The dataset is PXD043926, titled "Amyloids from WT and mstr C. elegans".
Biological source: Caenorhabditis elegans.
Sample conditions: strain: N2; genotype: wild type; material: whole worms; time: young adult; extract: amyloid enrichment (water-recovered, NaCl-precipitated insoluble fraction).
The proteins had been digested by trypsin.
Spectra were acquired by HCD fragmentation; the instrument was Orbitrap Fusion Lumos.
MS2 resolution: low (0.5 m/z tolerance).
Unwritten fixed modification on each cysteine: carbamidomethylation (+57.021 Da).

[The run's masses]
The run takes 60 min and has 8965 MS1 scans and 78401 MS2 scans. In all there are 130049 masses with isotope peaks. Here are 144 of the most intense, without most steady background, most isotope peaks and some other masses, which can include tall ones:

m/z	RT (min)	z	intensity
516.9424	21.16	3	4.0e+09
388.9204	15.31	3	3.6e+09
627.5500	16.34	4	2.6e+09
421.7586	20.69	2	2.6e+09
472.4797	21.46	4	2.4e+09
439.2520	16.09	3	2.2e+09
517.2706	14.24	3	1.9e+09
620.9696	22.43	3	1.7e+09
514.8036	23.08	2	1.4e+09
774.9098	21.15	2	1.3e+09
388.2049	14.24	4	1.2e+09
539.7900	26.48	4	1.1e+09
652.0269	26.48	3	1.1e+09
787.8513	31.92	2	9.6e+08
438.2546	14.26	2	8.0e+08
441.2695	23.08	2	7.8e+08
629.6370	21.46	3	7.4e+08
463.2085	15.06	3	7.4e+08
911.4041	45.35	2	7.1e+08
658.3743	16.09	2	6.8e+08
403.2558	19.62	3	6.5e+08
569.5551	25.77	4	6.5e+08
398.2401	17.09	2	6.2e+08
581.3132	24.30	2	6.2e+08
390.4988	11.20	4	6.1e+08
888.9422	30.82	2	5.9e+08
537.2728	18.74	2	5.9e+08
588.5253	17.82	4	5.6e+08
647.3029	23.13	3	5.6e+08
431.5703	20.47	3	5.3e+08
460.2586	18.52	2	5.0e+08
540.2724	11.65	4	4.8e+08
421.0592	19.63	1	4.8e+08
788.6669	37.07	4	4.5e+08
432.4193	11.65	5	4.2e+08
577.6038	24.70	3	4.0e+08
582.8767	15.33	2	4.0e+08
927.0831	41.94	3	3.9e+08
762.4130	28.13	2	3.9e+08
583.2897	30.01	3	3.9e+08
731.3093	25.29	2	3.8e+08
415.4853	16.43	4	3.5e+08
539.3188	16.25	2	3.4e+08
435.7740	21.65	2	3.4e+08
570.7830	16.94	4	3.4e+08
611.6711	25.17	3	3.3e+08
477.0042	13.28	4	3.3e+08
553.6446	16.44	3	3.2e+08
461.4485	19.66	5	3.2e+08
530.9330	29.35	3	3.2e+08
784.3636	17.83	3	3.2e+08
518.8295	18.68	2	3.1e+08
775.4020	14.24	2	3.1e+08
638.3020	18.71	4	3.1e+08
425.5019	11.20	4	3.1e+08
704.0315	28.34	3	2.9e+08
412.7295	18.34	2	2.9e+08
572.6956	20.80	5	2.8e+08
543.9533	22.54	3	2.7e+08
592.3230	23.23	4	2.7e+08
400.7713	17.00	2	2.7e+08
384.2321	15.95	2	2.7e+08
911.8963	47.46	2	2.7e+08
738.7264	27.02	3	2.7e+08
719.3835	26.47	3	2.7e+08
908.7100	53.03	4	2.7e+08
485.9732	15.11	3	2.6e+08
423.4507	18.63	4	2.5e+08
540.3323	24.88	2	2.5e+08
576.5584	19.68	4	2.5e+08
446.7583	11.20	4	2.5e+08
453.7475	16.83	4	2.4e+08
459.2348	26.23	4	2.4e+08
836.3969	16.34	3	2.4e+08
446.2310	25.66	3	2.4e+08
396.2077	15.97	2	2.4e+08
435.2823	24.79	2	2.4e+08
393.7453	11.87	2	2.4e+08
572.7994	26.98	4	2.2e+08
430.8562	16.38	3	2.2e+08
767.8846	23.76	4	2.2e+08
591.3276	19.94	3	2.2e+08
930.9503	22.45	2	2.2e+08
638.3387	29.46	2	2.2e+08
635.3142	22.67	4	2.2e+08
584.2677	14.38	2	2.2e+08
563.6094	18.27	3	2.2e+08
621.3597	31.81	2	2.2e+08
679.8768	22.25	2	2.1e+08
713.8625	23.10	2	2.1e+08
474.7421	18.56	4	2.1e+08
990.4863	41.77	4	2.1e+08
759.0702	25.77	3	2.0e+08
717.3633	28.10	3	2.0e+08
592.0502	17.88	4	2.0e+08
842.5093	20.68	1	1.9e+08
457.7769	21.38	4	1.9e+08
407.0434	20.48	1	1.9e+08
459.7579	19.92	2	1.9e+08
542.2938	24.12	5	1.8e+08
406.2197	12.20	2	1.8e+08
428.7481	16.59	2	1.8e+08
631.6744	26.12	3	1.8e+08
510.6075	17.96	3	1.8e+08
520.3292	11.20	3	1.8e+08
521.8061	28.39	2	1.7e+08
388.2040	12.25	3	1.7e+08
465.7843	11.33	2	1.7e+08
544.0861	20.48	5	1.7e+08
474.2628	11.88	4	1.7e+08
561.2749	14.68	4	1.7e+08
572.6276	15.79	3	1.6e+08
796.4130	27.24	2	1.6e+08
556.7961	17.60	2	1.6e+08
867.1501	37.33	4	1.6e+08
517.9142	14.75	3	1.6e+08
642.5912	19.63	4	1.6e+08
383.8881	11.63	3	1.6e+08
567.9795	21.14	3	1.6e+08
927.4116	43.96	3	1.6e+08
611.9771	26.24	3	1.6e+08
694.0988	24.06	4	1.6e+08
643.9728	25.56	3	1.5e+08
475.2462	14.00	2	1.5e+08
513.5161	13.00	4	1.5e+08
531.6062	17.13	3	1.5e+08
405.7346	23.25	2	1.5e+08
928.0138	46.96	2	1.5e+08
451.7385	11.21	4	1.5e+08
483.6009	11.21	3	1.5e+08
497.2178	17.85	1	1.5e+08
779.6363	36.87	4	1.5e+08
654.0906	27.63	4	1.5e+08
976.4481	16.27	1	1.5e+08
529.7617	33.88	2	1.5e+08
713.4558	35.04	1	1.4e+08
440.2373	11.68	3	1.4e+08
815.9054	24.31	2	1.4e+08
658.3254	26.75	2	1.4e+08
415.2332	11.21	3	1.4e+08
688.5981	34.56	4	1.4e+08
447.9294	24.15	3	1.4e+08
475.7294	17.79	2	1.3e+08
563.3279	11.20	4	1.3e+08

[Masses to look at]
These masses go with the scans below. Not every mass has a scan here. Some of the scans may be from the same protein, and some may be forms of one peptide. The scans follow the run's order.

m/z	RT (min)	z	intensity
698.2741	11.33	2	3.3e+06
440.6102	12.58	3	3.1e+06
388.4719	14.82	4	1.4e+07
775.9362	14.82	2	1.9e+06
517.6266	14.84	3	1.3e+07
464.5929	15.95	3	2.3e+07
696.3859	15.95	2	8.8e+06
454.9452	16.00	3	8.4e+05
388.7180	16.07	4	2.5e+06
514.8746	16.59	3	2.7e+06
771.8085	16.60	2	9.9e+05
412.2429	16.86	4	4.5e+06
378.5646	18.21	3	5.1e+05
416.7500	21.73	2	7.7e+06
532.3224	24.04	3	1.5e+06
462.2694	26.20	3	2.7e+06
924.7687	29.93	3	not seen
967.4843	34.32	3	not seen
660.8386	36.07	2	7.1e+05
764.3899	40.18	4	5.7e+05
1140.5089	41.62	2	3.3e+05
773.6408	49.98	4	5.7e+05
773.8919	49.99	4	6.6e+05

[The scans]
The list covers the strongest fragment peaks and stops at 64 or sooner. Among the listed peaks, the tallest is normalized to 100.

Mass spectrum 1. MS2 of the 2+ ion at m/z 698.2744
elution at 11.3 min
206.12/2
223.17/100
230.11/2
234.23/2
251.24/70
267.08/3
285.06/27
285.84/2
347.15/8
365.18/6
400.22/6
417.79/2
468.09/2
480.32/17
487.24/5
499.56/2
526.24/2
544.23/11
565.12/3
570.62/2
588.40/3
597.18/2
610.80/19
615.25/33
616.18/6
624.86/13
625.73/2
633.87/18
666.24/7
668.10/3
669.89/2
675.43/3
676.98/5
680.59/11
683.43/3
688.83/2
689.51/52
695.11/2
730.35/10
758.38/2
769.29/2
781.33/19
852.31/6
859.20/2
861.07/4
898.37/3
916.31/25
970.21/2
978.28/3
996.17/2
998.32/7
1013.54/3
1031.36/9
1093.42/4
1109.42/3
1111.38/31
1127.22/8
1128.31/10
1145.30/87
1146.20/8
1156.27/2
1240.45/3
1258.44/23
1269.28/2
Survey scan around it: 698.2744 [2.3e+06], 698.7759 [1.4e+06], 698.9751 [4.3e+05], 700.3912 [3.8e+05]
Candidates:
1. HINDGEDAGSDHE (near certain)
Assignments:
206.12/2 ?
223.17/100 a2
230.11/2 ?
234.23/2 ?
251.24/70 b2
267.08/3 y2-H2O
285.06/27 y2
285.84/2 ?
347.15/8 b3-H2O
365.18/6 b3
400.22/6 y3
417.79/2 ?
468.09/2 ?
480.32/17 b4
487.24/5 y4
499.56/2 ?
526.24/2 y5-H2O
544.23/11 y5
565.12/3 ?
570.62/2 ?
588.40/3 ?
597.18/2 y6-H2O
610.80/19 ?
615.25/33 y6
616.18/6 y6 isotope
624.86/13 b12++
625.73/2 ?
633.87/18 ?
666.24/7 b6
668.10/3 ?
669.89/2 ?
675.43/3 ?
676.98/5 ?
680.59/11 ?
683.43/3 ?
688.83/2 ?
689.51/52 precursor-H2O++
695.11/2 ?
730.35/10 y7
758.38/2 ?
769.29/2 ?
781.33/19 b7
852.31/6 b8
859.20/2 y8
861.07/4 ?
898.37/3 y9-H2O
916.31/25 y9
970.21/2 ?
978.28/3 b10-H2O
996.17/2 ?
998.32/7 ?
1013.54/3 ?
1031.36/9 y10
1093.42/4 b11-H2O
1109.42/3 ?
1111.38/31 b11
1127.22/8 ?
1128.31/10 y11-NH3
1145.30/87 y11
1146.20/8 y11 isotope
1156.27/2 ?
1240.45/3 y12-H2O
1258.44/23 y12
1269.28/2 ?

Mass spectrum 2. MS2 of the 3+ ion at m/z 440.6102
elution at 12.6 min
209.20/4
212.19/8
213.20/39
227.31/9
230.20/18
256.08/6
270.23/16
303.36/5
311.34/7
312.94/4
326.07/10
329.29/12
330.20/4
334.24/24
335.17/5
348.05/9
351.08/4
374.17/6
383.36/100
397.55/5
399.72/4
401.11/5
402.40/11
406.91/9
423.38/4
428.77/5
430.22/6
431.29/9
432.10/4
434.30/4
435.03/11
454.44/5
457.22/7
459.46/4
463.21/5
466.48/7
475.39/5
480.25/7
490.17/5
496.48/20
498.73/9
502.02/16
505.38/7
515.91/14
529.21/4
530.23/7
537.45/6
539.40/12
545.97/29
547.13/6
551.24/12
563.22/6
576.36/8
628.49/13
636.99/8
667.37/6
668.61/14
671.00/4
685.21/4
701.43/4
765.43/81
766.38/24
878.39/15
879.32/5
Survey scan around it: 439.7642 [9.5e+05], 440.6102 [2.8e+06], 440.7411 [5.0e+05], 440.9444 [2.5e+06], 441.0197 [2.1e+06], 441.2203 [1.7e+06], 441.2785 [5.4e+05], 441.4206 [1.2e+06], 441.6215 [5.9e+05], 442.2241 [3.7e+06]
Candidates:
1. TKVLLPEHVKR (near certain)
Assignments:
209.20/4 ?
212.19/8 b2-H2O
213.20/39 b2-NH3
227.31/9 ?
230.20/18 b2
256.08/6 ?
270.23/16 ?
303.36/5 y2
311.34/7 ?
312.94/4 ?
326.07/10 ?
329.29/12 b3
330.20/4 ?
334.24/24 ?
335.17/5 ?
348.05/9 ?
351.08/4 ?
374.17/6 ?
383.36/100 y6++
397.55/5 ?
399.72/4 ?
401.11/5 ?
402.40/11 y3
406.91/9 ?
423.38/4 ?
428.77/5 ?
430.22/6 ?
431.29/9 ?
432.10/4 ?
434.30/4 ?
435.03/11 precursor-H2O+++
454.44/5 ?
457.22/7 ?
459.46/4 ?
463.21/5 ?
466.48/7 ?
475.39/5 ?
480.25/7 ?
490.17/5 ?
496.48/20 y8++
498.73/9 ?
502.02/16 ?
505.38/7 ?
515.91/14 ?
529.21/4 ?
530.23/7 ?
537.45/6 ?
539.40/12 y4
545.97/29 y9++
547.13/6 ?
551.24/12 ?
563.22/6 ?
576.36/8 ?
628.49/13 ?
636.99/8 ?
667.37/6 ?
668.61/14 ?
671.00/4 ?
685.21/4 ?
701.43/4 ?
765.43/81 y6
766.38/24 y6 isotope
878.39/15 ?
879.32/5 ?

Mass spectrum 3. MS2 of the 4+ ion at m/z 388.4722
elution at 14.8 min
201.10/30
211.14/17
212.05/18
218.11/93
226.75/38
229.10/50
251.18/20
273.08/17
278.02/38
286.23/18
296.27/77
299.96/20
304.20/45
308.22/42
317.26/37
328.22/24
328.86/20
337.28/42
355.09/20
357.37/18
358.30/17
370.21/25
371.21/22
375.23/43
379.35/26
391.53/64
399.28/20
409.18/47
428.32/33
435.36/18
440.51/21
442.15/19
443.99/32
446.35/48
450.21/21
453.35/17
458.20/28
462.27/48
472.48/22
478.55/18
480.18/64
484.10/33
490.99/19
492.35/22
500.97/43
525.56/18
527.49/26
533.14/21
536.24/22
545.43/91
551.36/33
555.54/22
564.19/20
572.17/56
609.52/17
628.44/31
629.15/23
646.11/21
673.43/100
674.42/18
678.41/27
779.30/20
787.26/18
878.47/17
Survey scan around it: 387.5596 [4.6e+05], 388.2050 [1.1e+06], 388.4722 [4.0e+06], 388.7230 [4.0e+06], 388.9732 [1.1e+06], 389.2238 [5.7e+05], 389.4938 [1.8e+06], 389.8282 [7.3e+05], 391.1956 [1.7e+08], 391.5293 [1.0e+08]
Candidates:
1. TGHLAANNVKVEVAK (near certain)
Assignments:
201.10/30 ?
211.14/17 ?
212.05/18 ?
218.11/93 y2
226.75/38 ?
229.10/50 ?
251.18/20 ?
273.08/17 ?
278.02/38 ?
286.23/18 ?
296.27/77 b3 or y8+++
299.96/20 ?
304.20/45 ?
308.22/42 ?
317.26/37 y3
328.22/24 ?
328.86/20 ?
337.28/42 ?
355.09/20 ?
357.37/18 ?
358.30/17 ?
370.21/25 ?
371.21/22 ?
375.23/43 ?
379.35/26 ?
391.53/64 ?
399.28/20 ?
409.18/47 b4
428.32/33 ?
435.36/18 ?
440.51/21 ?
442.15/19 ?
443.99/32 y8++
446.35/48 y4
450.21/21 ?
453.35/17 ?
458.20/28 ?
462.27/48 ?
472.48/22 ?
478.55/18 ?
480.18/64 b5
484.10/33 y14+++
490.99/19 ?
492.35/22 ?
500.97/43 y9++
525.56/18 ?
527.49/26 ?
533.14/21 ?
536.24/22 y10++
545.43/91 y5
551.36/33 b6
555.54/22 ?
564.19/20 ?
572.17/56 y11++
609.52/17 ?
628.44/31 y12++
629.15/23 ?
646.11/21 ?
673.43/100 y6
674.42/18 y6 isotope
678.41/27 ?
779.30/20 b8
787.26/18 ?
878.47/17 b9

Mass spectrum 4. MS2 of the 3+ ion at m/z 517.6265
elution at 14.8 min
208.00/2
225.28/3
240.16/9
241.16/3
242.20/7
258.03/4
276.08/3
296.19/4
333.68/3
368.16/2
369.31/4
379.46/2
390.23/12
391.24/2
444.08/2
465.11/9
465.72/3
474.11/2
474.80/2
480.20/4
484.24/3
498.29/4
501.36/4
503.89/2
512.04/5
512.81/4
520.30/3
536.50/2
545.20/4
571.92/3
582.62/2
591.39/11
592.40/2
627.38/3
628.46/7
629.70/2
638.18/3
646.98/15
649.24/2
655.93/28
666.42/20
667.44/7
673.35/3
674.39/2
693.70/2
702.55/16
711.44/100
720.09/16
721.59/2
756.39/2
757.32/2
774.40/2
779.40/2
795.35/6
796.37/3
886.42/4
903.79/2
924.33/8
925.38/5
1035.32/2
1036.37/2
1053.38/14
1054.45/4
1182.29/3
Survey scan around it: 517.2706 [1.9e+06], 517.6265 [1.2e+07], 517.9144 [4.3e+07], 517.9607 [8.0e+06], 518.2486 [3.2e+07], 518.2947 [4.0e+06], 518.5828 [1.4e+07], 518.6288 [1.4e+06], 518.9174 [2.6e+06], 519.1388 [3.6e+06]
Same neutral mass as scan 3, at another charge and at about the same time. The peaks in common include that scan's b5, b8, y5, y6, y10++, y11++ and y12++.
Candidates:
1. TGHLAANNVKVEVAK (near certain)
Assignments:
208.00/2 ?
225.28/3 ?
240.16/9 ?
241.16/3 ?
242.20/7 ?
258.03/4 ?
276.08/3 ?
296.19/4 b3
333.68/3 ?
368.16/2 ?
369.31/4 ?
379.46/2 ?
390.23/12 b8++
391.24/2 ?
444.08/2 ?
465.11/9 y13+++
465.72/3 ?
474.11/2 ?
474.80/2 ?
480.20/4 b5
484.24/3 ?
498.29/4 ?
501.36/4 ?
503.89/2 ?
512.04/5 ?
512.81/4 ?
520.30/3 ?
536.50/2 y10++
545.20/4 y5
571.92/3 y11++
582.62/2 ?
591.39/11 ?
592.40/2 ?
627.38/3 ?
628.46/7 y12++
629.70/2 ?
638.18/3 ?
646.98/15 ?
649.24/2 ?
655.93/28 ?
666.42/20 ?
667.44/7 ?
673.35/3 y6
674.39/2 ?
693.70/2 ?
702.55/16 b14++
711.44/100 ?
720.09/16 ?
721.59/2 ?
756.39/2 ?
757.32/2 ?
774.40/2 ?
779.40/2 b8
795.35/6 ?
796.37/3 ?
886.42/4 y8
903.79/2 ?
924.33/8 ?
925.38/5 ?
1035.32/2 ?
1036.37/2 ?
1053.38/14 ?
1054.45/4 ?
1182.29/3 ?

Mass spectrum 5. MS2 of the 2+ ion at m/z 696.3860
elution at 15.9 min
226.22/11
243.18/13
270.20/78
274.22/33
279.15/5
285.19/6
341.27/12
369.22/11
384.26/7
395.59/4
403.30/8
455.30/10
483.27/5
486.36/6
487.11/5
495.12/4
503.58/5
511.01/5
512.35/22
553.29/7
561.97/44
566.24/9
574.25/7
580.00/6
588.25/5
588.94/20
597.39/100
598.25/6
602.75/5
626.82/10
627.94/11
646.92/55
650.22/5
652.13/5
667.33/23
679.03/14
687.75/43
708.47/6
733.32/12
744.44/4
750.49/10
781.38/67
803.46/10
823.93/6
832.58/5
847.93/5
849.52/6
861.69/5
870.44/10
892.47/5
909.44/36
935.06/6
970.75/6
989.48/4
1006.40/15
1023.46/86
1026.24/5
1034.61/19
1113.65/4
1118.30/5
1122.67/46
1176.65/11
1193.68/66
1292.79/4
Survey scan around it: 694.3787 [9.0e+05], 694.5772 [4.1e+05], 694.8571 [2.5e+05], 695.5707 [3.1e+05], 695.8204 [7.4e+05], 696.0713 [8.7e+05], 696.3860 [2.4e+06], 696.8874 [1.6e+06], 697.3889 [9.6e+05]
Candidates:
1. VVAVNKNTYEVR (near certain)
Assignments:
226.22/11 ?
243.18/13 ?
270.20/78 b3
274.22/33 y2
279.15/5 ?
285.19/6 ?
341.27/12 a4
369.22/11 b4
384.26/7 ?
395.59/4 ?
403.30/8 y3
455.30/10 a5 or y7++
483.27/5 b5
486.36/6 ?
487.11/5 ?
495.12/4 ?
503.58/5 ?
511.01/5 ?
512.35/22 y8++
553.29/7 ?
561.97/44 y9++
566.24/9 y4
574.25/7 ?
580.00/6 ?
588.25/5 ?
588.94/20 ?
597.39/100 y10++
598.25/6 ?
602.75/5 ?
626.82/10 ?
627.94/11 ?
646.92/55 y11++
650.22/5 y5-NH3
652.13/5 ?
667.33/23 y5
679.03/14 ?
687.75/43 precursor-H2O++
708.47/6 b7-NH3
733.32/12 ?
744.44/4 ?
750.49/10 ?
781.38/67 y6
803.46/10 ?
823.93/6 ?
832.58/5 ?
847.93/5 ?
849.52/6 ?
861.69/5 ?
870.44/10 ?
892.47/5 y7-NH3
909.44/36 y7
935.06/6 ?
970.75/6 ?
989.48/4 b9
1006.40/15 y8-NH3
1023.46/86 y8
1026.24/5 ?
1034.61/19 ?
1113.65/4 ?
1118.30/5 ?
1122.67/46 y9
1176.65/11 y10-NH3
1193.68/66 y10
1292.79/4 y11

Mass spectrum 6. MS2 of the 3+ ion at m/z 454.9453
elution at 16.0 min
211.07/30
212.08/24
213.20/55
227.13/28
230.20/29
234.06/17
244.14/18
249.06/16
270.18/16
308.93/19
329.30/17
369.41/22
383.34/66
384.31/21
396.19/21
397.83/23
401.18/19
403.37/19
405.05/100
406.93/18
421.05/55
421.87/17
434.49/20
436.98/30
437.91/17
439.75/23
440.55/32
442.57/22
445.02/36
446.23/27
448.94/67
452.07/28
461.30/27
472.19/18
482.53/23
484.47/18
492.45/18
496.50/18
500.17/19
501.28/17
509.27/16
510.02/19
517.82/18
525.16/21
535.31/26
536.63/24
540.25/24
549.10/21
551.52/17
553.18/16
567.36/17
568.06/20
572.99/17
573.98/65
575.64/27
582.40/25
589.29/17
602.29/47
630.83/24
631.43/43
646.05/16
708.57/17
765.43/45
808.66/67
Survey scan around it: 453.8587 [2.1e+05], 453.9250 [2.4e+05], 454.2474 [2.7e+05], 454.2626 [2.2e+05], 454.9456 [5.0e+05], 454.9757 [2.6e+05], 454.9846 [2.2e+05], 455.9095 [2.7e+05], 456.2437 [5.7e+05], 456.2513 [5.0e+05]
Compared with scan 2, this peptide measures about 43.01 Da heavier. The peaks in common include that scan's b2 and b3. Shifted by that mass, divided by the ion's charge: that scan's y4 to 582.40, y6 to 808.66, y6++ to 405.05, y8++ to 517.82, y9++ to 567.36.
Candidates:
1. TKVLLPEHVK[+43.0058]R (likely)
Assignments:
211.07/30 ?
212.08/24 ?
213.20/55 ?
227.13/28 ?
230.20/29 b2
234.06/17 ?
244.14/18 ?
249.06/16 ?
270.18/16 ?
308.93/19 ?
329.30/17 b3
369.41/22 ?
383.34/66 ?
384.31/21 ?
396.19/21 ?
397.83/23 ?
401.18/19 ?
403.37/19 ?
405.05/100 y6++
406.93/18 ?
421.05/55 ?
421.87/17 ?
434.49/20 ?
436.98/30 ?
437.91/17 ?
439.75/23 ?
440.55/32 ?
442.57/22 ?
445.02/36 ?
446.23/27 ?
448.94/67 precursor-H2O+++
452.07/28 ?
461.30/27 y7++
472.19/18 ?
482.53/23 ?
484.47/18 ?
492.45/18 ?
496.50/18 ?
500.17/19 ?
501.28/17 ?
509.27/16 ?
510.02/19 ?
517.82/18 y8++
525.16/21 ?
535.31/26 ?
536.63/24 ?
540.25/24 ?
549.10/21 ?
551.52/17 ?
553.18/16 ?
567.36/17 y9++
568.06/20 ?
572.99/17 ?
573.98/65 ?
575.64/27 ?
582.40/25 y4
589.29/17 ?
602.29/47 ?
630.83/24 ?
631.43/43 y10++
646.05/16 ?
708.57/17 ?
765.43/45 ?
808.66/67 y6

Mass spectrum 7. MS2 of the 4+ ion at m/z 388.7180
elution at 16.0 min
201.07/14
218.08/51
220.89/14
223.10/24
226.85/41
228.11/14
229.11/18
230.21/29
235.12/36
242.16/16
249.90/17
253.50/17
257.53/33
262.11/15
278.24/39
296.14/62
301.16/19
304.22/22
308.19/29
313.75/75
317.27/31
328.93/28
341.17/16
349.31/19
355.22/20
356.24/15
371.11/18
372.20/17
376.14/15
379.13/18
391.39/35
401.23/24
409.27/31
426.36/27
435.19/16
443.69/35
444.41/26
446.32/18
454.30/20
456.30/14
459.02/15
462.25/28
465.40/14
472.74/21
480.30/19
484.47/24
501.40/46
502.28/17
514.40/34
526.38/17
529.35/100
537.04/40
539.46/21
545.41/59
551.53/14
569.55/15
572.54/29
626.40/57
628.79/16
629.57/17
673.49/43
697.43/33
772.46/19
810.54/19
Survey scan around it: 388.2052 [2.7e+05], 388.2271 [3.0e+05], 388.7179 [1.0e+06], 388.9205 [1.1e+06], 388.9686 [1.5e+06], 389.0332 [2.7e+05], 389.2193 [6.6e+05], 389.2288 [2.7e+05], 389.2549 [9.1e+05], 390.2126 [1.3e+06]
Relative to scan 3, the neutral mass is about 0.98 Da heavier. The peaks in common include scan 3's y2, y3, y4, y5, y6, y8++, y9++ and y11++.
Candidates:
1. TGHLAAN[+0.9840]NVKVEVAK (likely)
2. TGHLAANN[+0.9840]VKVEVAK (long shot)
Assignments under the best match:
201.07/14 ?
218.08/51 y2
220.89/14 ?
223.10/24 ?
226.85/41 ?
228.11/14 ?
229.11/18 ?
230.21/29 ?
235.12/36 ?
242.16/16 ?
249.90/17 ?
253.50/17 ?
257.53/33 ?
262.11/15 ?
278.24/39 ?
296.14/62 b3
301.16/19 ?
304.22/22 ?
308.19/29 ?
313.75/75 ?
317.27/31 y3
328.93/28 ?
341.17/16 ?
349.31/19 ?
355.22/20 ?
356.24/15 ?
371.11/18 ?
372.20/17 ?
376.14/15 ?
379.13/18 ?
391.39/35 ?
401.23/24 ?
409.27/31 b4
426.36/27 ?
435.19/16 ?
443.69/35 y8++
444.41/26 ?
446.32/18 y4
454.30/20 ?
456.30/14 ?
459.02/15 ?
462.25/28 b5-H2O
465.40/14 ?
472.74/21 ?
480.30/19 b5
484.47/24 ?
501.40/46 y9++
502.28/17 ?
514.40/34 ?
526.38/17 ?
529.35/100 ?
537.04/40 y10++
539.46/21 ?
545.41/59 y5
551.53/14 ?
569.55/15 ?
572.54/29 y11++
626.40/57 ?
628.79/16 ?
629.57/17 ?
673.49/43 y6
697.43/33 y13++
772.46/19 y7
810.54/19 ?

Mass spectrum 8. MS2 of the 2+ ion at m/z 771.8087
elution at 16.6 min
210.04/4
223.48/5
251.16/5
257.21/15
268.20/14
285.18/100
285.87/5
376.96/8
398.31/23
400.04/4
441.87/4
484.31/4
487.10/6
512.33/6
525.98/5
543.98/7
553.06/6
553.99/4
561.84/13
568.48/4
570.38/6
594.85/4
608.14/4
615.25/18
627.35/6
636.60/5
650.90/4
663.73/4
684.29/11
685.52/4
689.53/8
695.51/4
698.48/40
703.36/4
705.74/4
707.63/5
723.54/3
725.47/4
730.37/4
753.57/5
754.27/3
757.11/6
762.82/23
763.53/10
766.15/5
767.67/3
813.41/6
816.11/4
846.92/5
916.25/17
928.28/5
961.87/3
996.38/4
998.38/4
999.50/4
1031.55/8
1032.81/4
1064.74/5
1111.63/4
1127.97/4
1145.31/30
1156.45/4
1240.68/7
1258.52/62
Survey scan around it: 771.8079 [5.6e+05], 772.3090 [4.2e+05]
Relative to scan 1, this peptide measures about 147.07 Da heavier. Recurring here: scan 1's y3, y4, y6, y7, y9, y10, y11 and y12. Moved by the same mass: that scan's b2 to 398.31 (b3 here), b3 to 512.33 (b4 here), b4 to 627.35 (b5 here), b6 to 813.41 (b7 here), b7 to 928.28 (b8 here).
Candidates:
1. FHINDGEDAGSDHE (near certain)
Assignments:
210.04/4 ?
223.48/5 ?
251.16/5 ?
257.21/15 a2
268.20/14 y2-NH3 or b2-NH3
285.18/100 y2 or b2
285.87/5 ?
376.96/8 ?
398.31/23 b3
400.04/4 y3
441.87/4 ?
484.31/4 a4
487.10/6 y4
512.33/6 b4
525.98/5 ?
543.98/7 ?
553.06/6 ?
553.99/4 ?
561.84/13 ?
568.48/4 ?
570.38/6 ?
594.85/4 ?
608.14/4 ?
615.25/18 y6
627.35/6 b5
636.60/5 ?
650.90/4 ?
663.73/4 ?
684.29/11 b6
685.52/4 ?
689.53/8 ?
695.51/4 ?
698.48/40 y13++ or b13++
703.36/4 ?
705.74/4 ?
707.63/5 ?
723.54/3 ?
725.47/4 ?
730.37/4 y7
753.57/5 ?
754.27/3 ?
757.11/6 ?
762.82/23 precursor-H2O++
763.53/10 ?
766.15/5 ?
767.67/3 ?
813.41/6 b7
816.11/4 ?
846.92/5 ?
916.25/17 y9
928.28/5 b8
961.87/3 ?
996.38/4 ?
998.38/4 ?
999.50/4 b9
1031.55/8 y10
1032.81/4 ?
1064.74/5 ?
1111.63/4 ?
1127.97/4 ?
1145.31/30 y11
1156.45/4 ?
1240.68/7 ?
1258.52/62 y12

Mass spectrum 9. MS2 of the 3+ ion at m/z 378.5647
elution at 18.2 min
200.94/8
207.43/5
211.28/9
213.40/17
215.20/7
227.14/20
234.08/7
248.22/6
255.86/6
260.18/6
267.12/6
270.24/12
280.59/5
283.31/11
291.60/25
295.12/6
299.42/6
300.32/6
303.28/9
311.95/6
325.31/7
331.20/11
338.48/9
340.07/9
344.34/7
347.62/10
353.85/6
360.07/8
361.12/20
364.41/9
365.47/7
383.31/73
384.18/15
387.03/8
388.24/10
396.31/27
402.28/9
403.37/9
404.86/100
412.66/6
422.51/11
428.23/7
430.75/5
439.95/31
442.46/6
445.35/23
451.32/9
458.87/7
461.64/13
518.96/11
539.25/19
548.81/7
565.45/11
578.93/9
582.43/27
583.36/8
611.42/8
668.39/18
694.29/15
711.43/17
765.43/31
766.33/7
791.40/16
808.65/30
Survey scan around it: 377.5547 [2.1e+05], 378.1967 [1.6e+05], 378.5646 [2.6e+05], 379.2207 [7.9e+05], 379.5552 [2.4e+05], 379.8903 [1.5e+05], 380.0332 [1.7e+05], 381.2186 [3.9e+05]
Candidates:
1. VLLPEHVK[+43.0058]R (likely)
Assignments:
200.94/8 ?
207.43/5 ?
211.28/9 ?
213.40/17 ?
215.20/7 ?
227.14/20 ?
234.08/7 ?
248.22/6 ?
255.86/6 ?
260.18/6 ?
267.12/6 ?
270.24/12 ?
280.59/5 ?
283.31/11 ?
291.60/25 ?
295.12/6 ?
299.42/6 ?
300.32/6 ?
303.28/9 ?
311.95/6 ?
325.31/7 ?
331.20/11 ?
338.48/9 ?
340.07/9 ?
344.34/7 ?
347.62/10 ?
353.85/6 ?
360.07/8 ?
361.12/20 ?
364.41/9 ?
365.47/7 ?
383.31/73 ?
384.18/15 ?
387.03/8 ?
388.24/10 ?
396.31/27 ?
402.28/9 ?
403.37/9 ?
404.86/100 y6++
412.66/6 ?
422.51/11 ?
428.23/7 ?
430.75/5 ?
439.95/31 ?
442.46/6 ?
445.35/23 y3
451.32/9 ?
458.87/7 ?
461.64/13 y7++
518.96/11 ?
539.25/19 ?
548.81/7 ?
565.45/11 ?
578.93/9 ?
582.43/27 y4
583.36/8 y4 isotope
611.42/8 ?
668.39/18 ?
694.29/15 ?
711.43/17 y5
765.43/31 ?
766.33/7 ?
791.40/16 ?
808.65/30 y6

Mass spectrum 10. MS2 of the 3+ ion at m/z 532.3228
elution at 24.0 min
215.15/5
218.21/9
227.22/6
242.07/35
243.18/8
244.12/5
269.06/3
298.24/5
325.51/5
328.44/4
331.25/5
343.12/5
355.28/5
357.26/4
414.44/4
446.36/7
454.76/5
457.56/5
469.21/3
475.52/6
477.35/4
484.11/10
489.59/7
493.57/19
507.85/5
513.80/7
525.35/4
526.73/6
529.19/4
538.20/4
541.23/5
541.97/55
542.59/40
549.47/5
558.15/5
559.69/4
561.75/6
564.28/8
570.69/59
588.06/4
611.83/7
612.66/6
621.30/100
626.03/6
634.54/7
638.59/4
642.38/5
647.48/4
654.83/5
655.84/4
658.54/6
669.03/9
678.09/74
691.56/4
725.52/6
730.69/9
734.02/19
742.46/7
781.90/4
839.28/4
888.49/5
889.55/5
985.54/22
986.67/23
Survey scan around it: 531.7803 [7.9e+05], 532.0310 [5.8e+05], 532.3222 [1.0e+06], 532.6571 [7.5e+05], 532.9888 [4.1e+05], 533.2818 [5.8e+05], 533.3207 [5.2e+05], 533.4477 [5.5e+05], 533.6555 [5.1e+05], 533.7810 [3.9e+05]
Candidates:
1. GAILTGPPGTGKTLLAK (near certain)
Assignments:
215.15/5 ?
218.21/9 y2
227.22/6 ?
242.07/35 b3
243.18/8 ?
244.12/5 ?
269.06/3 ?
298.24/5 ?
325.51/5 ?
328.44/4 ?
331.25/5 y3
343.12/5 ?
355.28/5 b4
357.26/4 ?
414.44/4 ?
446.36/7 ?
454.76/5 ?
457.56/5 ?
469.21/3 ?
475.52/6 ?
477.35/4 ?
484.11/10 ?
489.59/7 ?
493.57/19 y10++
507.85/5 ?
513.80/7 ?
525.35/4 ?
526.73/6 ?
529.19/4 ?
538.20/4 ?
541.23/5 ?
541.97/55 y11++
542.59/40 ?
549.47/5 ?
558.15/5 ?
559.69/4 ?
561.75/6 ?
564.28/8 ?
570.69/59 y12++
588.06/4 ?
611.83/7 ?
612.66/6 ?
621.30/100 y13++
626.03/6 ?
634.54/7 ?
638.59/4 ?
642.38/5 ?
647.48/4 ?
654.83/5 ?
655.84/4 ?
658.54/6 ?
669.03/9 ?
678.09/74 ?
691.56/4 ?
725.52/6 ?
730.69/9 y7
734.02/19 y15++
742.46/7 ?
781.90/4 ?
839.28/4 ?
888.49/5 y9
889.55/5 ?
985.54/22 y10
986.67/23 ?

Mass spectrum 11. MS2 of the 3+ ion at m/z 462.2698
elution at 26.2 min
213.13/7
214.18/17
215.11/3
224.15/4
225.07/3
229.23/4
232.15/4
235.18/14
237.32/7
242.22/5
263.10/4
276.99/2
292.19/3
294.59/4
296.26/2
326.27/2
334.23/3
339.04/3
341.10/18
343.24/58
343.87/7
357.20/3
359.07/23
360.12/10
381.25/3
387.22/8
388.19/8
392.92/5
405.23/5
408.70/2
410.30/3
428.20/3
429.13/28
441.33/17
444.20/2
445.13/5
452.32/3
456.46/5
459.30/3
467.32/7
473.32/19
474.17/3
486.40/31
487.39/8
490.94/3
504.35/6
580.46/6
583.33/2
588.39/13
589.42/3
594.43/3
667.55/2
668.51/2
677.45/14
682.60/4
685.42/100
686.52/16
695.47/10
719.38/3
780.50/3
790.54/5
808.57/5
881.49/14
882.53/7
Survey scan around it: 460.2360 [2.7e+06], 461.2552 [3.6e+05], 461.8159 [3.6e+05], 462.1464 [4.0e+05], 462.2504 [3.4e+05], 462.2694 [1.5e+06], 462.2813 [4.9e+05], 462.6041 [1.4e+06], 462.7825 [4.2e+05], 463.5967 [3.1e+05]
Candidates:
1. QIYVPVPDIKGR (near certain)
Assignments:
213.13/7 ?
214.18/17 a2 or y2-H2O
215.11/3 ?
224.15/4 b2-H2O
225.07/3 ?
229.23/4 ?
232.15/4 y2
235.18/14 ?
237.32/7 ?
242.22/5 b2
263.10/4 ?
276.99/2 ?
292.19/3 ?
294.59/4 ?
296.26/2 ?
326.27/2 ?
334.23/3 ?
339.04/3 ?
341.10/18 ?
343.24/58 y6++
343.87/7 ?
357.20/3 ?
359.07/23 ?
360.12/10 ?
381.25/3 ?
387.22/8 b3-H2O
388.19/8 ?
392.92/5 ?
405.23/5 b3
408.70/2 ?
410.30/3 ?
428.20/3 ?
429.13/28 ?
441.33/17 y8++
444.20/2 ?
445.13/5 ?
452.32/3 ?
456.46/5 ?
459.30/3 ?
467.32/7 ?
473.32/19 y4
474.17/3 y4 isotope
486.40/31 b4-H2O
487.39/8 b4-H2O isotope
490.94/3 y9++
504.35/6 ?
580.46/6 ?
583.33/2 b5-H2O
588.39/13 y5
589.42/3 y5 isotope
594.43/3 ?
667.55/2 ?
668.51/2 ?
677.45/14 ?
682.60/4 ?
685.42/100 y6
686.52/16 y6 isotope
695.47/10 ?
719.38/3 ?
780.50/3 ?
790.54/5 ?
808.57/5 ?
881.49/14 y8
882.53/7 y8 isotope

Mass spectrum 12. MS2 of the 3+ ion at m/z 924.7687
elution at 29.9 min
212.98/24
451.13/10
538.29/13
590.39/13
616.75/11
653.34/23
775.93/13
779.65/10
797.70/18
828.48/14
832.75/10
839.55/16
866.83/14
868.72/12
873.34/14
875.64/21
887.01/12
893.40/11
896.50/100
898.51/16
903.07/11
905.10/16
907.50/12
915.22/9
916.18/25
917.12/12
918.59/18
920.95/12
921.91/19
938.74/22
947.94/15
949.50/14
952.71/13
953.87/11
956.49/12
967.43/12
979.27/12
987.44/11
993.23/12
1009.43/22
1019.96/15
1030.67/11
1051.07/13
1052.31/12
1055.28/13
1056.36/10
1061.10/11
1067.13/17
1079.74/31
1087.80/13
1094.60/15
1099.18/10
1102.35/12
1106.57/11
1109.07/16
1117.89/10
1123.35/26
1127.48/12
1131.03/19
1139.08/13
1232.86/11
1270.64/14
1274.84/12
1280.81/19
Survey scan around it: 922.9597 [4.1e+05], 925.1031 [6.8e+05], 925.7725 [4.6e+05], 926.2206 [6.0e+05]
Candidates:
1. IVSSSGKYAGQTCYFNIGSVDSFER (very likely)
Assignments:
212.98/24 ?
451.13/10 y3
538.29/13 y4
590.39/13 b12++
616.75/11 ?
653.34/23 y5
775.93/13 ?
779.65/10 ?
797.70/18 y13++
828.48/14 ?
832.75/10 ?
839.55/16 y7
866.83/14 ?
868.72/12 ?
873.34/14 ?
875.64/21 ?
887.01/12 ?
893.40/11 b9
896.50/100 y8
898.51/16 ?
903.07/11 ?
905.10/16 ?
907.50/12 ?
915.22/9 ?
916.18/25 ?
917.12/12 ?
918.59/18 ?
920.95/12 ?
921.91/19 ?
938.74/22 ?
947.94/15 ?
949.50/14 ?
952.71/13 ?
953.87/11 ?
956.49/12 ?
967.43/12 ?
979.27/12 ?
987.44/11 ?
993.23/12 ?
1009.43/22 y9
1019.96/15 ?
1030.67/11 ?
1051.07/13 ?
1052.31/12 ?
1055.28/13 ?
1056.36/10 ?
1061.10/11 ?
1067.13/17 ?
1079.74/31 ?
1087.80/13 ?
1094.60/15 ?
1099.18/10 ?
1102.35/12 ?
1106.57/11 y10-NH3
1109.07/16 ?
1117.89/10 ?
1123.35/26 ?
1127.48/12 ?
1131.03/19 ?
1139.08/13 ?
1232.86/11 ?
1270.64/14 y11
1274.84/12 ?
1280.81/19 y23++

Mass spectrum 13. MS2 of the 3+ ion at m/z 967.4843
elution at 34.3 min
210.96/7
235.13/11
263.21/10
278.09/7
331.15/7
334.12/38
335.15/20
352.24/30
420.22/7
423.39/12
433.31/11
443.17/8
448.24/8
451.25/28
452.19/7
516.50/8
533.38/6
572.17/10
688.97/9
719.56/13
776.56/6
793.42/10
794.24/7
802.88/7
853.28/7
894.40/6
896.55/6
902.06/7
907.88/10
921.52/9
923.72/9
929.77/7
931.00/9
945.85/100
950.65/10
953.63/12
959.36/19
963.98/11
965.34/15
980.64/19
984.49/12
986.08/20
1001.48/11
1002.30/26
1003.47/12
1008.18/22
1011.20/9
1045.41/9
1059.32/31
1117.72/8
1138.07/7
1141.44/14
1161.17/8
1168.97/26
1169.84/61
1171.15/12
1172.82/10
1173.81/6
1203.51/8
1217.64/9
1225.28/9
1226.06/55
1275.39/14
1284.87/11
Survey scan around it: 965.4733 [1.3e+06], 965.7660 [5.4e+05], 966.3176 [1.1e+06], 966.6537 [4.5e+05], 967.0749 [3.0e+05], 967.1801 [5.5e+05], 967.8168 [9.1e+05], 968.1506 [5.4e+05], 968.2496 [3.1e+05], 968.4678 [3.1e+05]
Candidates:
1. TSYVIGYNLPSEEYLYSKGNQYALK (near certain)
Assignments:
210.96/7 ?
235.13/11 ?
263.21/10 ?
278.09/7 ?
331.15/7 y3
334.12/38 b3-H2O
335.15/20 ?
352.24/30 b3
420.22/7 ?
423.39/12 ?
433.31/11 b4-H2O
443.17/8 ?
448.24/8 ?
451.25/28 b4
452.19/7 b4 isotope
516.50/8 ?
533.38/6 ?
572.17/10 ?
688.97/9 ?
719.56/13 ?
776.56/6 y7-NH3
793.42/10 y7
794.24/7 ?
802.88/7 ?
853.28/7 y14++
894.40/6 ?
896.55/6 ?
902.06/7 ?
907.88/10 ?
921.52/9 y8
923.72/9 ?
929.77/7 ?
931.00/9 ?
945.85/100 y16++
950.65/10 ?
953.63/12 ?
959.36/19 ?
963.98/11 ?
965.34/15 ?
980.64/19 ?
984.49/12 ?
986.08/20 ?
1001.48/11 ?
1002.30/26 y17++
1003.47/12 ?
1008.18/22 ?
1011.20/9 ?
1045.41/9 ?
1059.32/31 y18++
1117.72/8 ?
1138.07/7 ?
1141.44/14 ?
1161.17/8 ?
1168.97/26 y20++
1169.84/61 ?
1171.15/12 ?
1172.82/10 ?
1173.81/6 ?
1203.51/8 ?
1217.64/9 ?
1225.28/9 ?
1226.06/55 y21++
1275.39/14 y22++
1284.87/11 y11

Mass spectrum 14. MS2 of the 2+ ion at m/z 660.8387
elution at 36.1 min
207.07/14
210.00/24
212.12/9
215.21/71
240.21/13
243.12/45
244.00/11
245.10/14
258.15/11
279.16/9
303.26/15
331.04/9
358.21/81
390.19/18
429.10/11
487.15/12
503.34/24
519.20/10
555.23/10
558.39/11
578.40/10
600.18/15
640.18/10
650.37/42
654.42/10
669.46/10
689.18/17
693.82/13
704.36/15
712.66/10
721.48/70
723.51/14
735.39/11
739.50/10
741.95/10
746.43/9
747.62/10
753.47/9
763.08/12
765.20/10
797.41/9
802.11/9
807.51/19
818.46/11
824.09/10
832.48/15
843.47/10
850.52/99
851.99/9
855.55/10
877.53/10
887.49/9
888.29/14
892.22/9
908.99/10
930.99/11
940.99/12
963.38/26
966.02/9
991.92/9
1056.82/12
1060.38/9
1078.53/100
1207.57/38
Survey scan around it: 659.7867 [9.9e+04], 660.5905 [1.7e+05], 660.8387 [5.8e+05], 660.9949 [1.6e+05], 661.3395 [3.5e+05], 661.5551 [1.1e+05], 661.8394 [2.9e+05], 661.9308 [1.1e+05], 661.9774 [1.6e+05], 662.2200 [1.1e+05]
Candidates:
1. IEDLEAFLNEK (near certain)
Assignments:
207.07/14 ?
210.00/24 ?
212.12/9 ?
215.21/71 a2
240.21/13 ?
243.12/45 b2
244.00/11 ?
245.10/14 ?
258.15/11 y2-H2O
279.16/9 ?
303.26/15 ?
331.04/9 ?
358.21/81 b3
390.19/18 y3
429.10/11 ?
487.15/12 ?
503.34/24 y4
519.20/10 ?
555.23/10 ?
558.39/11 ?
578.40/10 ?
600.18/15 b5
640.18/10 ?
650.37/42 y5
654.42/10 ?
669.46/10 ?
689.18/17 ?
693.82/13 ?
704.36/15 y6-NH3
712.66/10 ?
721.48/70 y6
723.51/14 ?
735.39/11 ?
739.50/10 ?
741.95/10 ?
746.43/9 ?
747.62/10 ?
753.47/9 ?
763.08/12 ?
765.20/10 ?
797.41/9 ?
802.11/9 ?
807.51/19 ?
818.46/11 b7
824.09/10 ?
832.48/15 ?
843.47/10 ?
850.52/99 y7
851.99/9 ?
855.55/10 ?
877.53/10 ?
887.49/9 ?
888.29/14 ?
892.22/9 ?
908.99/10 ?
930.99/11 ?
940.99/12 ?
963.38/26 y8
966.02/9 ?
991.92/9 ?
1056.82/12 ?
1060.38/9 ?
1078.53/100 y9
1207.57/38 y10

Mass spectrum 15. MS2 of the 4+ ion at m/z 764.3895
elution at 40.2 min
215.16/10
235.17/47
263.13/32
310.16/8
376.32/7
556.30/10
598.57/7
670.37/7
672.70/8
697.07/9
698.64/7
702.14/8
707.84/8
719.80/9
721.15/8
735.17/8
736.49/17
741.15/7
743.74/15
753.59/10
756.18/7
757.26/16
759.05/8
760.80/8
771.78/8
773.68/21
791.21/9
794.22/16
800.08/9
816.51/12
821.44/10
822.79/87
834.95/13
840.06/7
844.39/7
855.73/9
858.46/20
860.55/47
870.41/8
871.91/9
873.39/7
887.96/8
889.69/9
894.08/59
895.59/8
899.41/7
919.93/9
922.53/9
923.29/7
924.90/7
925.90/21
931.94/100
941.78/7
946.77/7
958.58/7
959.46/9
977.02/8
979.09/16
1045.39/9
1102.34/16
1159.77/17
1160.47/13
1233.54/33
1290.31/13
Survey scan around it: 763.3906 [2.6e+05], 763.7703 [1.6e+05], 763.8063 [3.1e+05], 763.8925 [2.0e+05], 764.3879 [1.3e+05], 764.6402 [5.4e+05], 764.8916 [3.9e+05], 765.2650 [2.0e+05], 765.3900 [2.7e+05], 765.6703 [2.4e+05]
Candidates:
1. YVLTLFDDMLQEDKSRVELFHSAAAR (near certain)
Assignments:
215.16/10 ?
235.17/47 a2
263.13/32 b2
310.16/8 ?
376.32/7 b3
556.30/10 ?
598.57/7 ?
670.37/7 ?
672.70/8 y12++
697.07/9 y18+++
698.64/7 ?
702.14/8 ?
707.84/8 ?
719.80/9 ?
721.15/8 ?
735.17/8 ?
736.49/17 y13++
741.15/7 ?
743.74/15 ?
753.59/10 ?
756.18/7 ?
757.26/16 ?
759.05/8 ?
760.80/8 ?
771.78/8 ?
773.68/21 y20+++
791.21/9 ?
794.22/16 y14++
800.08/9 ?
816.51/12 ?
821.44/10 ?
822.79/87 y21+++
834.95/13 ?
840.06/7 ?
844.39/7 ?
855.73/9 ?
858.46/20 y15++
860.55/47 y22+++
870.41/8 ?
871.91/9 ?
873.39/7 ?
887.96/8 ?
889.69/9 ?
894.08/59 y23+++
895.59/8 ?
899.41/7 ?
919.93/9 ?
922.53/9 y16++
923.29/7 ?
924.90/7 ?
925.90/21 ?
931.94/100 y24+++
941.78/7 ?
946.77/7 ?
958.58/7 ?
959.46/9 ?
977.02/8 ?
979.09/16 y17++
1045.39/9 ?
1102.34/16 y19++
1159.77/17 y20++
1160.47/13 ?
1233.54/33 y21++
1290.31/13 ?

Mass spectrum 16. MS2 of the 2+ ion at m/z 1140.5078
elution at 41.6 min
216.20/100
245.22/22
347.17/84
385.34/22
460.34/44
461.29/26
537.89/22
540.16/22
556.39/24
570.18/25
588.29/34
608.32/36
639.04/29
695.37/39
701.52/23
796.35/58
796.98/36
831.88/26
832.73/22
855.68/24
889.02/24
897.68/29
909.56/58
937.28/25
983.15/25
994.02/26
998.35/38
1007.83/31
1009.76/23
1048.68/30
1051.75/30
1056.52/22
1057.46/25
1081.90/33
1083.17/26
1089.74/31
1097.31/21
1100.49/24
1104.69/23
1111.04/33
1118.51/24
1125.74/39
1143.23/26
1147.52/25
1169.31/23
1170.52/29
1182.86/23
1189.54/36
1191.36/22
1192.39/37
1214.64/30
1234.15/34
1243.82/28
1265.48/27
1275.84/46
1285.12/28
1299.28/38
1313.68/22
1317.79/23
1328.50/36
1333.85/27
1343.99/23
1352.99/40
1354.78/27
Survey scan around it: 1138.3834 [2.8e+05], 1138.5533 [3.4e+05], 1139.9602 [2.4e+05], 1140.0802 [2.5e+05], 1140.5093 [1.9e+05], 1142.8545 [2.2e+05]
Candidates:
1. SQMIQEDDYNFITSFENAK (near certain)
Assignments:
216.20/100 b2
245.22/22 ?
347.17/84 b3
385.34/22 ?
460.34/44 b4
461.29/26 y4
537.89/22 ?
540.16/22 ?
556.39/24 ?
570.18/25 ?
588.29/34 b5
608.32/36 y5
639.04/29 ?
695.37/39 y6
701.52/23 ?
796.35/58 y7
796.98/36 ?
831.88/26 ?
832.73/22 ?
855.68/24 ?
889.02/24 ?
897.68/29 ?
909.56/58 y8
937.28/25 ?
983.15/25 ?
994.02/26 ?
998.35/38 ?
1007.83/31 ?
1009.76/23 ?
1048.68/30 ?
1051.75/30 ?
1056.52/22 y9
1057.46/25 ?
1081.90/33 ?
1083.17/26 ?
1089.74/31 ?
1097.31/21 y18++
1100.49/24 ?
1104.69/23 ?
1111.04/33 ?
1118.51/24 ?
1125.74/39 ?
1143.23/26 ?
1147.52/25 ?
1169.31/23 ?
1170.52/29 y10
1182.86/23 ?
1189.54/36 ?
1191.36/22 ?
1192.39/37 ?
1214.64/30 ?
1234.15/34 ?
1243.82/28 ?
1265.48/27 ?
1275.84/46 ?
1285.12/28 ?
1299.28/38 ?
1313.68/22 ?
1317.79/23 ?
1328.50/36 ?
1333.85/27 ?
1343.99/23 ?
1352.99/40 ?
1354.78/27 ?

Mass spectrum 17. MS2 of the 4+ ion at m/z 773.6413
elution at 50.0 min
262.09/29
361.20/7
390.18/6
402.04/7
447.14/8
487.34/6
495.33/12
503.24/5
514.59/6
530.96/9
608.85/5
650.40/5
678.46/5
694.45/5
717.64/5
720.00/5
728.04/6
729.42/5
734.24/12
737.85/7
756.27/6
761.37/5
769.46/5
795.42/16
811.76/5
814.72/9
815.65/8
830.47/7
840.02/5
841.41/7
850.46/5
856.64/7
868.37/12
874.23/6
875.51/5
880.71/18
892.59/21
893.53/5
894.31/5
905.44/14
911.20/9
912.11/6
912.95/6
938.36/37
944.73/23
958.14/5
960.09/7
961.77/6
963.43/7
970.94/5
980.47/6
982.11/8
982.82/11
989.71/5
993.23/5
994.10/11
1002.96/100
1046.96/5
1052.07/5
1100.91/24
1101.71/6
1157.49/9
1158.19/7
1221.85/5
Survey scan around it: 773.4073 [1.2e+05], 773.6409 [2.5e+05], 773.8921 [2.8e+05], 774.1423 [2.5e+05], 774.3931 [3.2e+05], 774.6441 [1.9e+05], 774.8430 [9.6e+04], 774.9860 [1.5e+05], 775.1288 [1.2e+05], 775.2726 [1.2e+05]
Against scan 14, the neutral mass is about 1770.87 Da heavier. Recurring here: that scan's y3, y4, y7 and y8.
Candidates:
1. FNVECKNPVEDGILRIEDLEAFLNEK (near certain)
Assignments:
262.09/29 b2
361.20/7 b3
390.18/6 y3
402.04/7 ?
447.14/8 b7++
487.34/6 ?
495.33/12 b8++
503.24/5 y4
514.59/6 ?
530.96/9 y13+++ or y9-H2O++
608.85/5 ?
650.40/5 ?
678.46/5 ?
694.45/5 ?
717.64/5 ?
720.00/5 ?
728.04/6 ?
729.42/5 ?
734.24/12 y19+++
737.85/7 ?
756.27/6 ?
761.37/5 b6-NH3
769.46/5 ?
795.42/16 y13++
811.76/5 ?
814.72/9 b21+++ or y21+++
815.65/8 ?
830.47/7 ?
840.02/5 ?
841.41/7 ?
850.46/5 y7
856.64/7 ?
868.37/12 y22+++
874.23/6 ?
875.51/5 ?
880.71/18 y15++
892.59/21 b7
893.53/5 b7 isotope
894.31/5 ?
905.44/14 ?
911.20/9 y23+++
912.11/6 ?
912.95/6 ?
938.36/37 y16++
944.73/23 ?
958.14/5 ?
960.09/7 ?
961.77/6 ?
963.43/7 y8
970.94/5 ?
980.47/6 ?
982.11/8 ?
982.82/11 b25+++
989.71/5 ?
993.23/5 ?
994.10/11 ?
1002.96/100 y17++
1046.96/5 ?
1052.07/5 y18++
1100.91/24 y19++
1101.71/6 ?
1157.49/9 y20++
1158.19/7 ?
1221.85/5 ?

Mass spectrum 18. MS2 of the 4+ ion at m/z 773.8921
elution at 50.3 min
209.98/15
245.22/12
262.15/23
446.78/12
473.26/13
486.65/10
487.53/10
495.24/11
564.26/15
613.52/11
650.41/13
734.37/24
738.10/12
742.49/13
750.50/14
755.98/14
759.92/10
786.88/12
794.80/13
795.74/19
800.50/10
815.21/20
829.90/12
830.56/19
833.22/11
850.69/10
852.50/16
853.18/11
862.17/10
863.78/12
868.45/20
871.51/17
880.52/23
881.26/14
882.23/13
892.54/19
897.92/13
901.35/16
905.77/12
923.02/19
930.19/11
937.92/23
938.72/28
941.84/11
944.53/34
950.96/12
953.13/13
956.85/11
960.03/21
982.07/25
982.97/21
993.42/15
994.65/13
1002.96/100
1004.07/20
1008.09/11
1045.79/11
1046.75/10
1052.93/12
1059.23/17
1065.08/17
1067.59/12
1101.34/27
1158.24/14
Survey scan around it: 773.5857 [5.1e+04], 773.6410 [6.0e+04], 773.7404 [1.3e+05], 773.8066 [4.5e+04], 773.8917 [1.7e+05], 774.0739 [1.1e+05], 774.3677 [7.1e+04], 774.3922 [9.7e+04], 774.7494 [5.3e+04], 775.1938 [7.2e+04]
Candidates:
1. FNVECKNPVEDGILRIEDLEAFLNEK via the M+1 peak (near certain)
Assignments:
209.98/15 ?
245.22/12 ?
262.15/23 b2
446.78/12 b7++
473.26/13 ?
486.65/10 ?
487.53/10 ?
495.24/11 b8++
564.26/15 ?
613.52/11 ?
650.41/13 y5
734.37/24 ?
738.10/12 ?
742.49/13 ?
750.50/14 ?
755.98/14 ?
759.92/10 ?
786.88/12 ?
794.80/13 ?
795.74/19 y13++
800.50/10 ?
815.21/20 ?
829.90/12 ?
830.56/19 ?
833.22/11 ?
850.69/10 ?
852.50/16 ?
853.18/11 ?
862.17/10 ?
863.78/12 ?
868.45/20 ?
871.51/17 ?
880.52/23 y15++
881.26/14 ?
882.23/13 ?
892.54/19 b7
897.92/13 ?
901.35/16 ?
905.77/12 ?
923.02/19 ?
930.19/11 ?
937.92/23 y16++
938.72/28 ?
941.84/11 ?
944.53/34 y24+++
950.96/12 ?
953.13/13 ?
956.85/11 ?
960.03/21 ?
982.07/25 ?
982.97/21 ?
993.42/15 ?
994.65/13 ?
1002.96/100 y17++
1004.07/20 ?
1008.09/11 ?
1045.79/11 ?
1046.75/10 ?
1052.93/12 ?
1059.23/17 ?
1065.08/17 b18++
1067.59/12 ?
1101.34/27 ?
1158.24/14 ?

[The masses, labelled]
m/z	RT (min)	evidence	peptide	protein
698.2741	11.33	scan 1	HINDGEDAGSDHE	rpl-22
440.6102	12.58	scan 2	TKVLLPEHVKR	ribo-1
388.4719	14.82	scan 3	TGHLAANNVKVEVAK	rpl-22
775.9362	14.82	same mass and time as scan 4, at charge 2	TGHLAANNVKVEVAK	rpl-22
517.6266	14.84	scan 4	TGHLAANNVKVEVAK	rpl-22
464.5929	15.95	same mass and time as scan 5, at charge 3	VVAVNKNTYEVR	rpl-22
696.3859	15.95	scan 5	VVAVNKNTYEVR	rpl-22
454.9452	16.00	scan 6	TKVLLPEHVK[+43.0058]R (uncertain)	ribo-1, if the peptide is right
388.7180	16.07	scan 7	TGHLAAN[+0.9840]NVKVEVAK (site uncertain)	rpl-22
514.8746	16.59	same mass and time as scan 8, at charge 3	FHINDGEDAGSDHE	rpl-22
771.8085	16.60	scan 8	FHINDGEDAGSDHE	rpl-22
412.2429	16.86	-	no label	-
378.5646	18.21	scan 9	VLLPEHVK[+43.0058]R (uncertain)	ribo-1, if the peptide is right
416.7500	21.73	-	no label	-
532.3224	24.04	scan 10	GAILTGPPGTGKTLLAK	spg-7
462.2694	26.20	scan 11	QIYVPVPDIKGR	spg-7
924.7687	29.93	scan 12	IVSSSGKYAGQTCYFNIGSVDSFER	spg-7
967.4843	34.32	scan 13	TSYVIGYNLPSEEYLYSKGNQYALK	ribo-1
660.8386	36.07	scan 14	IEDLEAFLNEK	rpl-22
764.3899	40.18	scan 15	YVLTLFDDMLQEDKSRVELFHSAAAR	vha-15
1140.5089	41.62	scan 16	SQMIQEDDYNFITSFENAK	vha-15
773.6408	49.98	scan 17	FNVECKNPVEDGILRIEDLEAFLNEK	rpl-22
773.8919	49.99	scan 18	FNVECKNPVEDGILRIEDLEAFLNEK via the M+1 peak	rpl-22

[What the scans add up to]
- Scans 1, 3, 4, 5, 7, 8, 14, 17 and 18: 6 peptides of Large ribosomal subunit protein eL22 (rpl-22, P52819). These scans cover residues 23-48, 55-69, 104-115 and 117-130 of its 130 residues.
- Scans 2 and 13: 2 peptides of Dolichyl-diphosphooligosaccharide--protein glycosyltransferase subunit 1 (ribo-1, Q9GZH4). These scans cover residues 311-335 and 353-363 of its 586 residues. Scans 6 and 9 may belong here too.
- Scans 10, 11 and 12: 3 peptides of AFG3-like protein spg-7 (spg-7, Q9N3T5). These scans cover residues 176-200, 328-344 and 459-470 of its 782 residues.
- Scans 15 and 16: 2 peptides of Probable V-type proton ATPase subunit H 2 (vha-15, Q22494). These scans cover residues 41-59 and 96-121 of its 470 residues.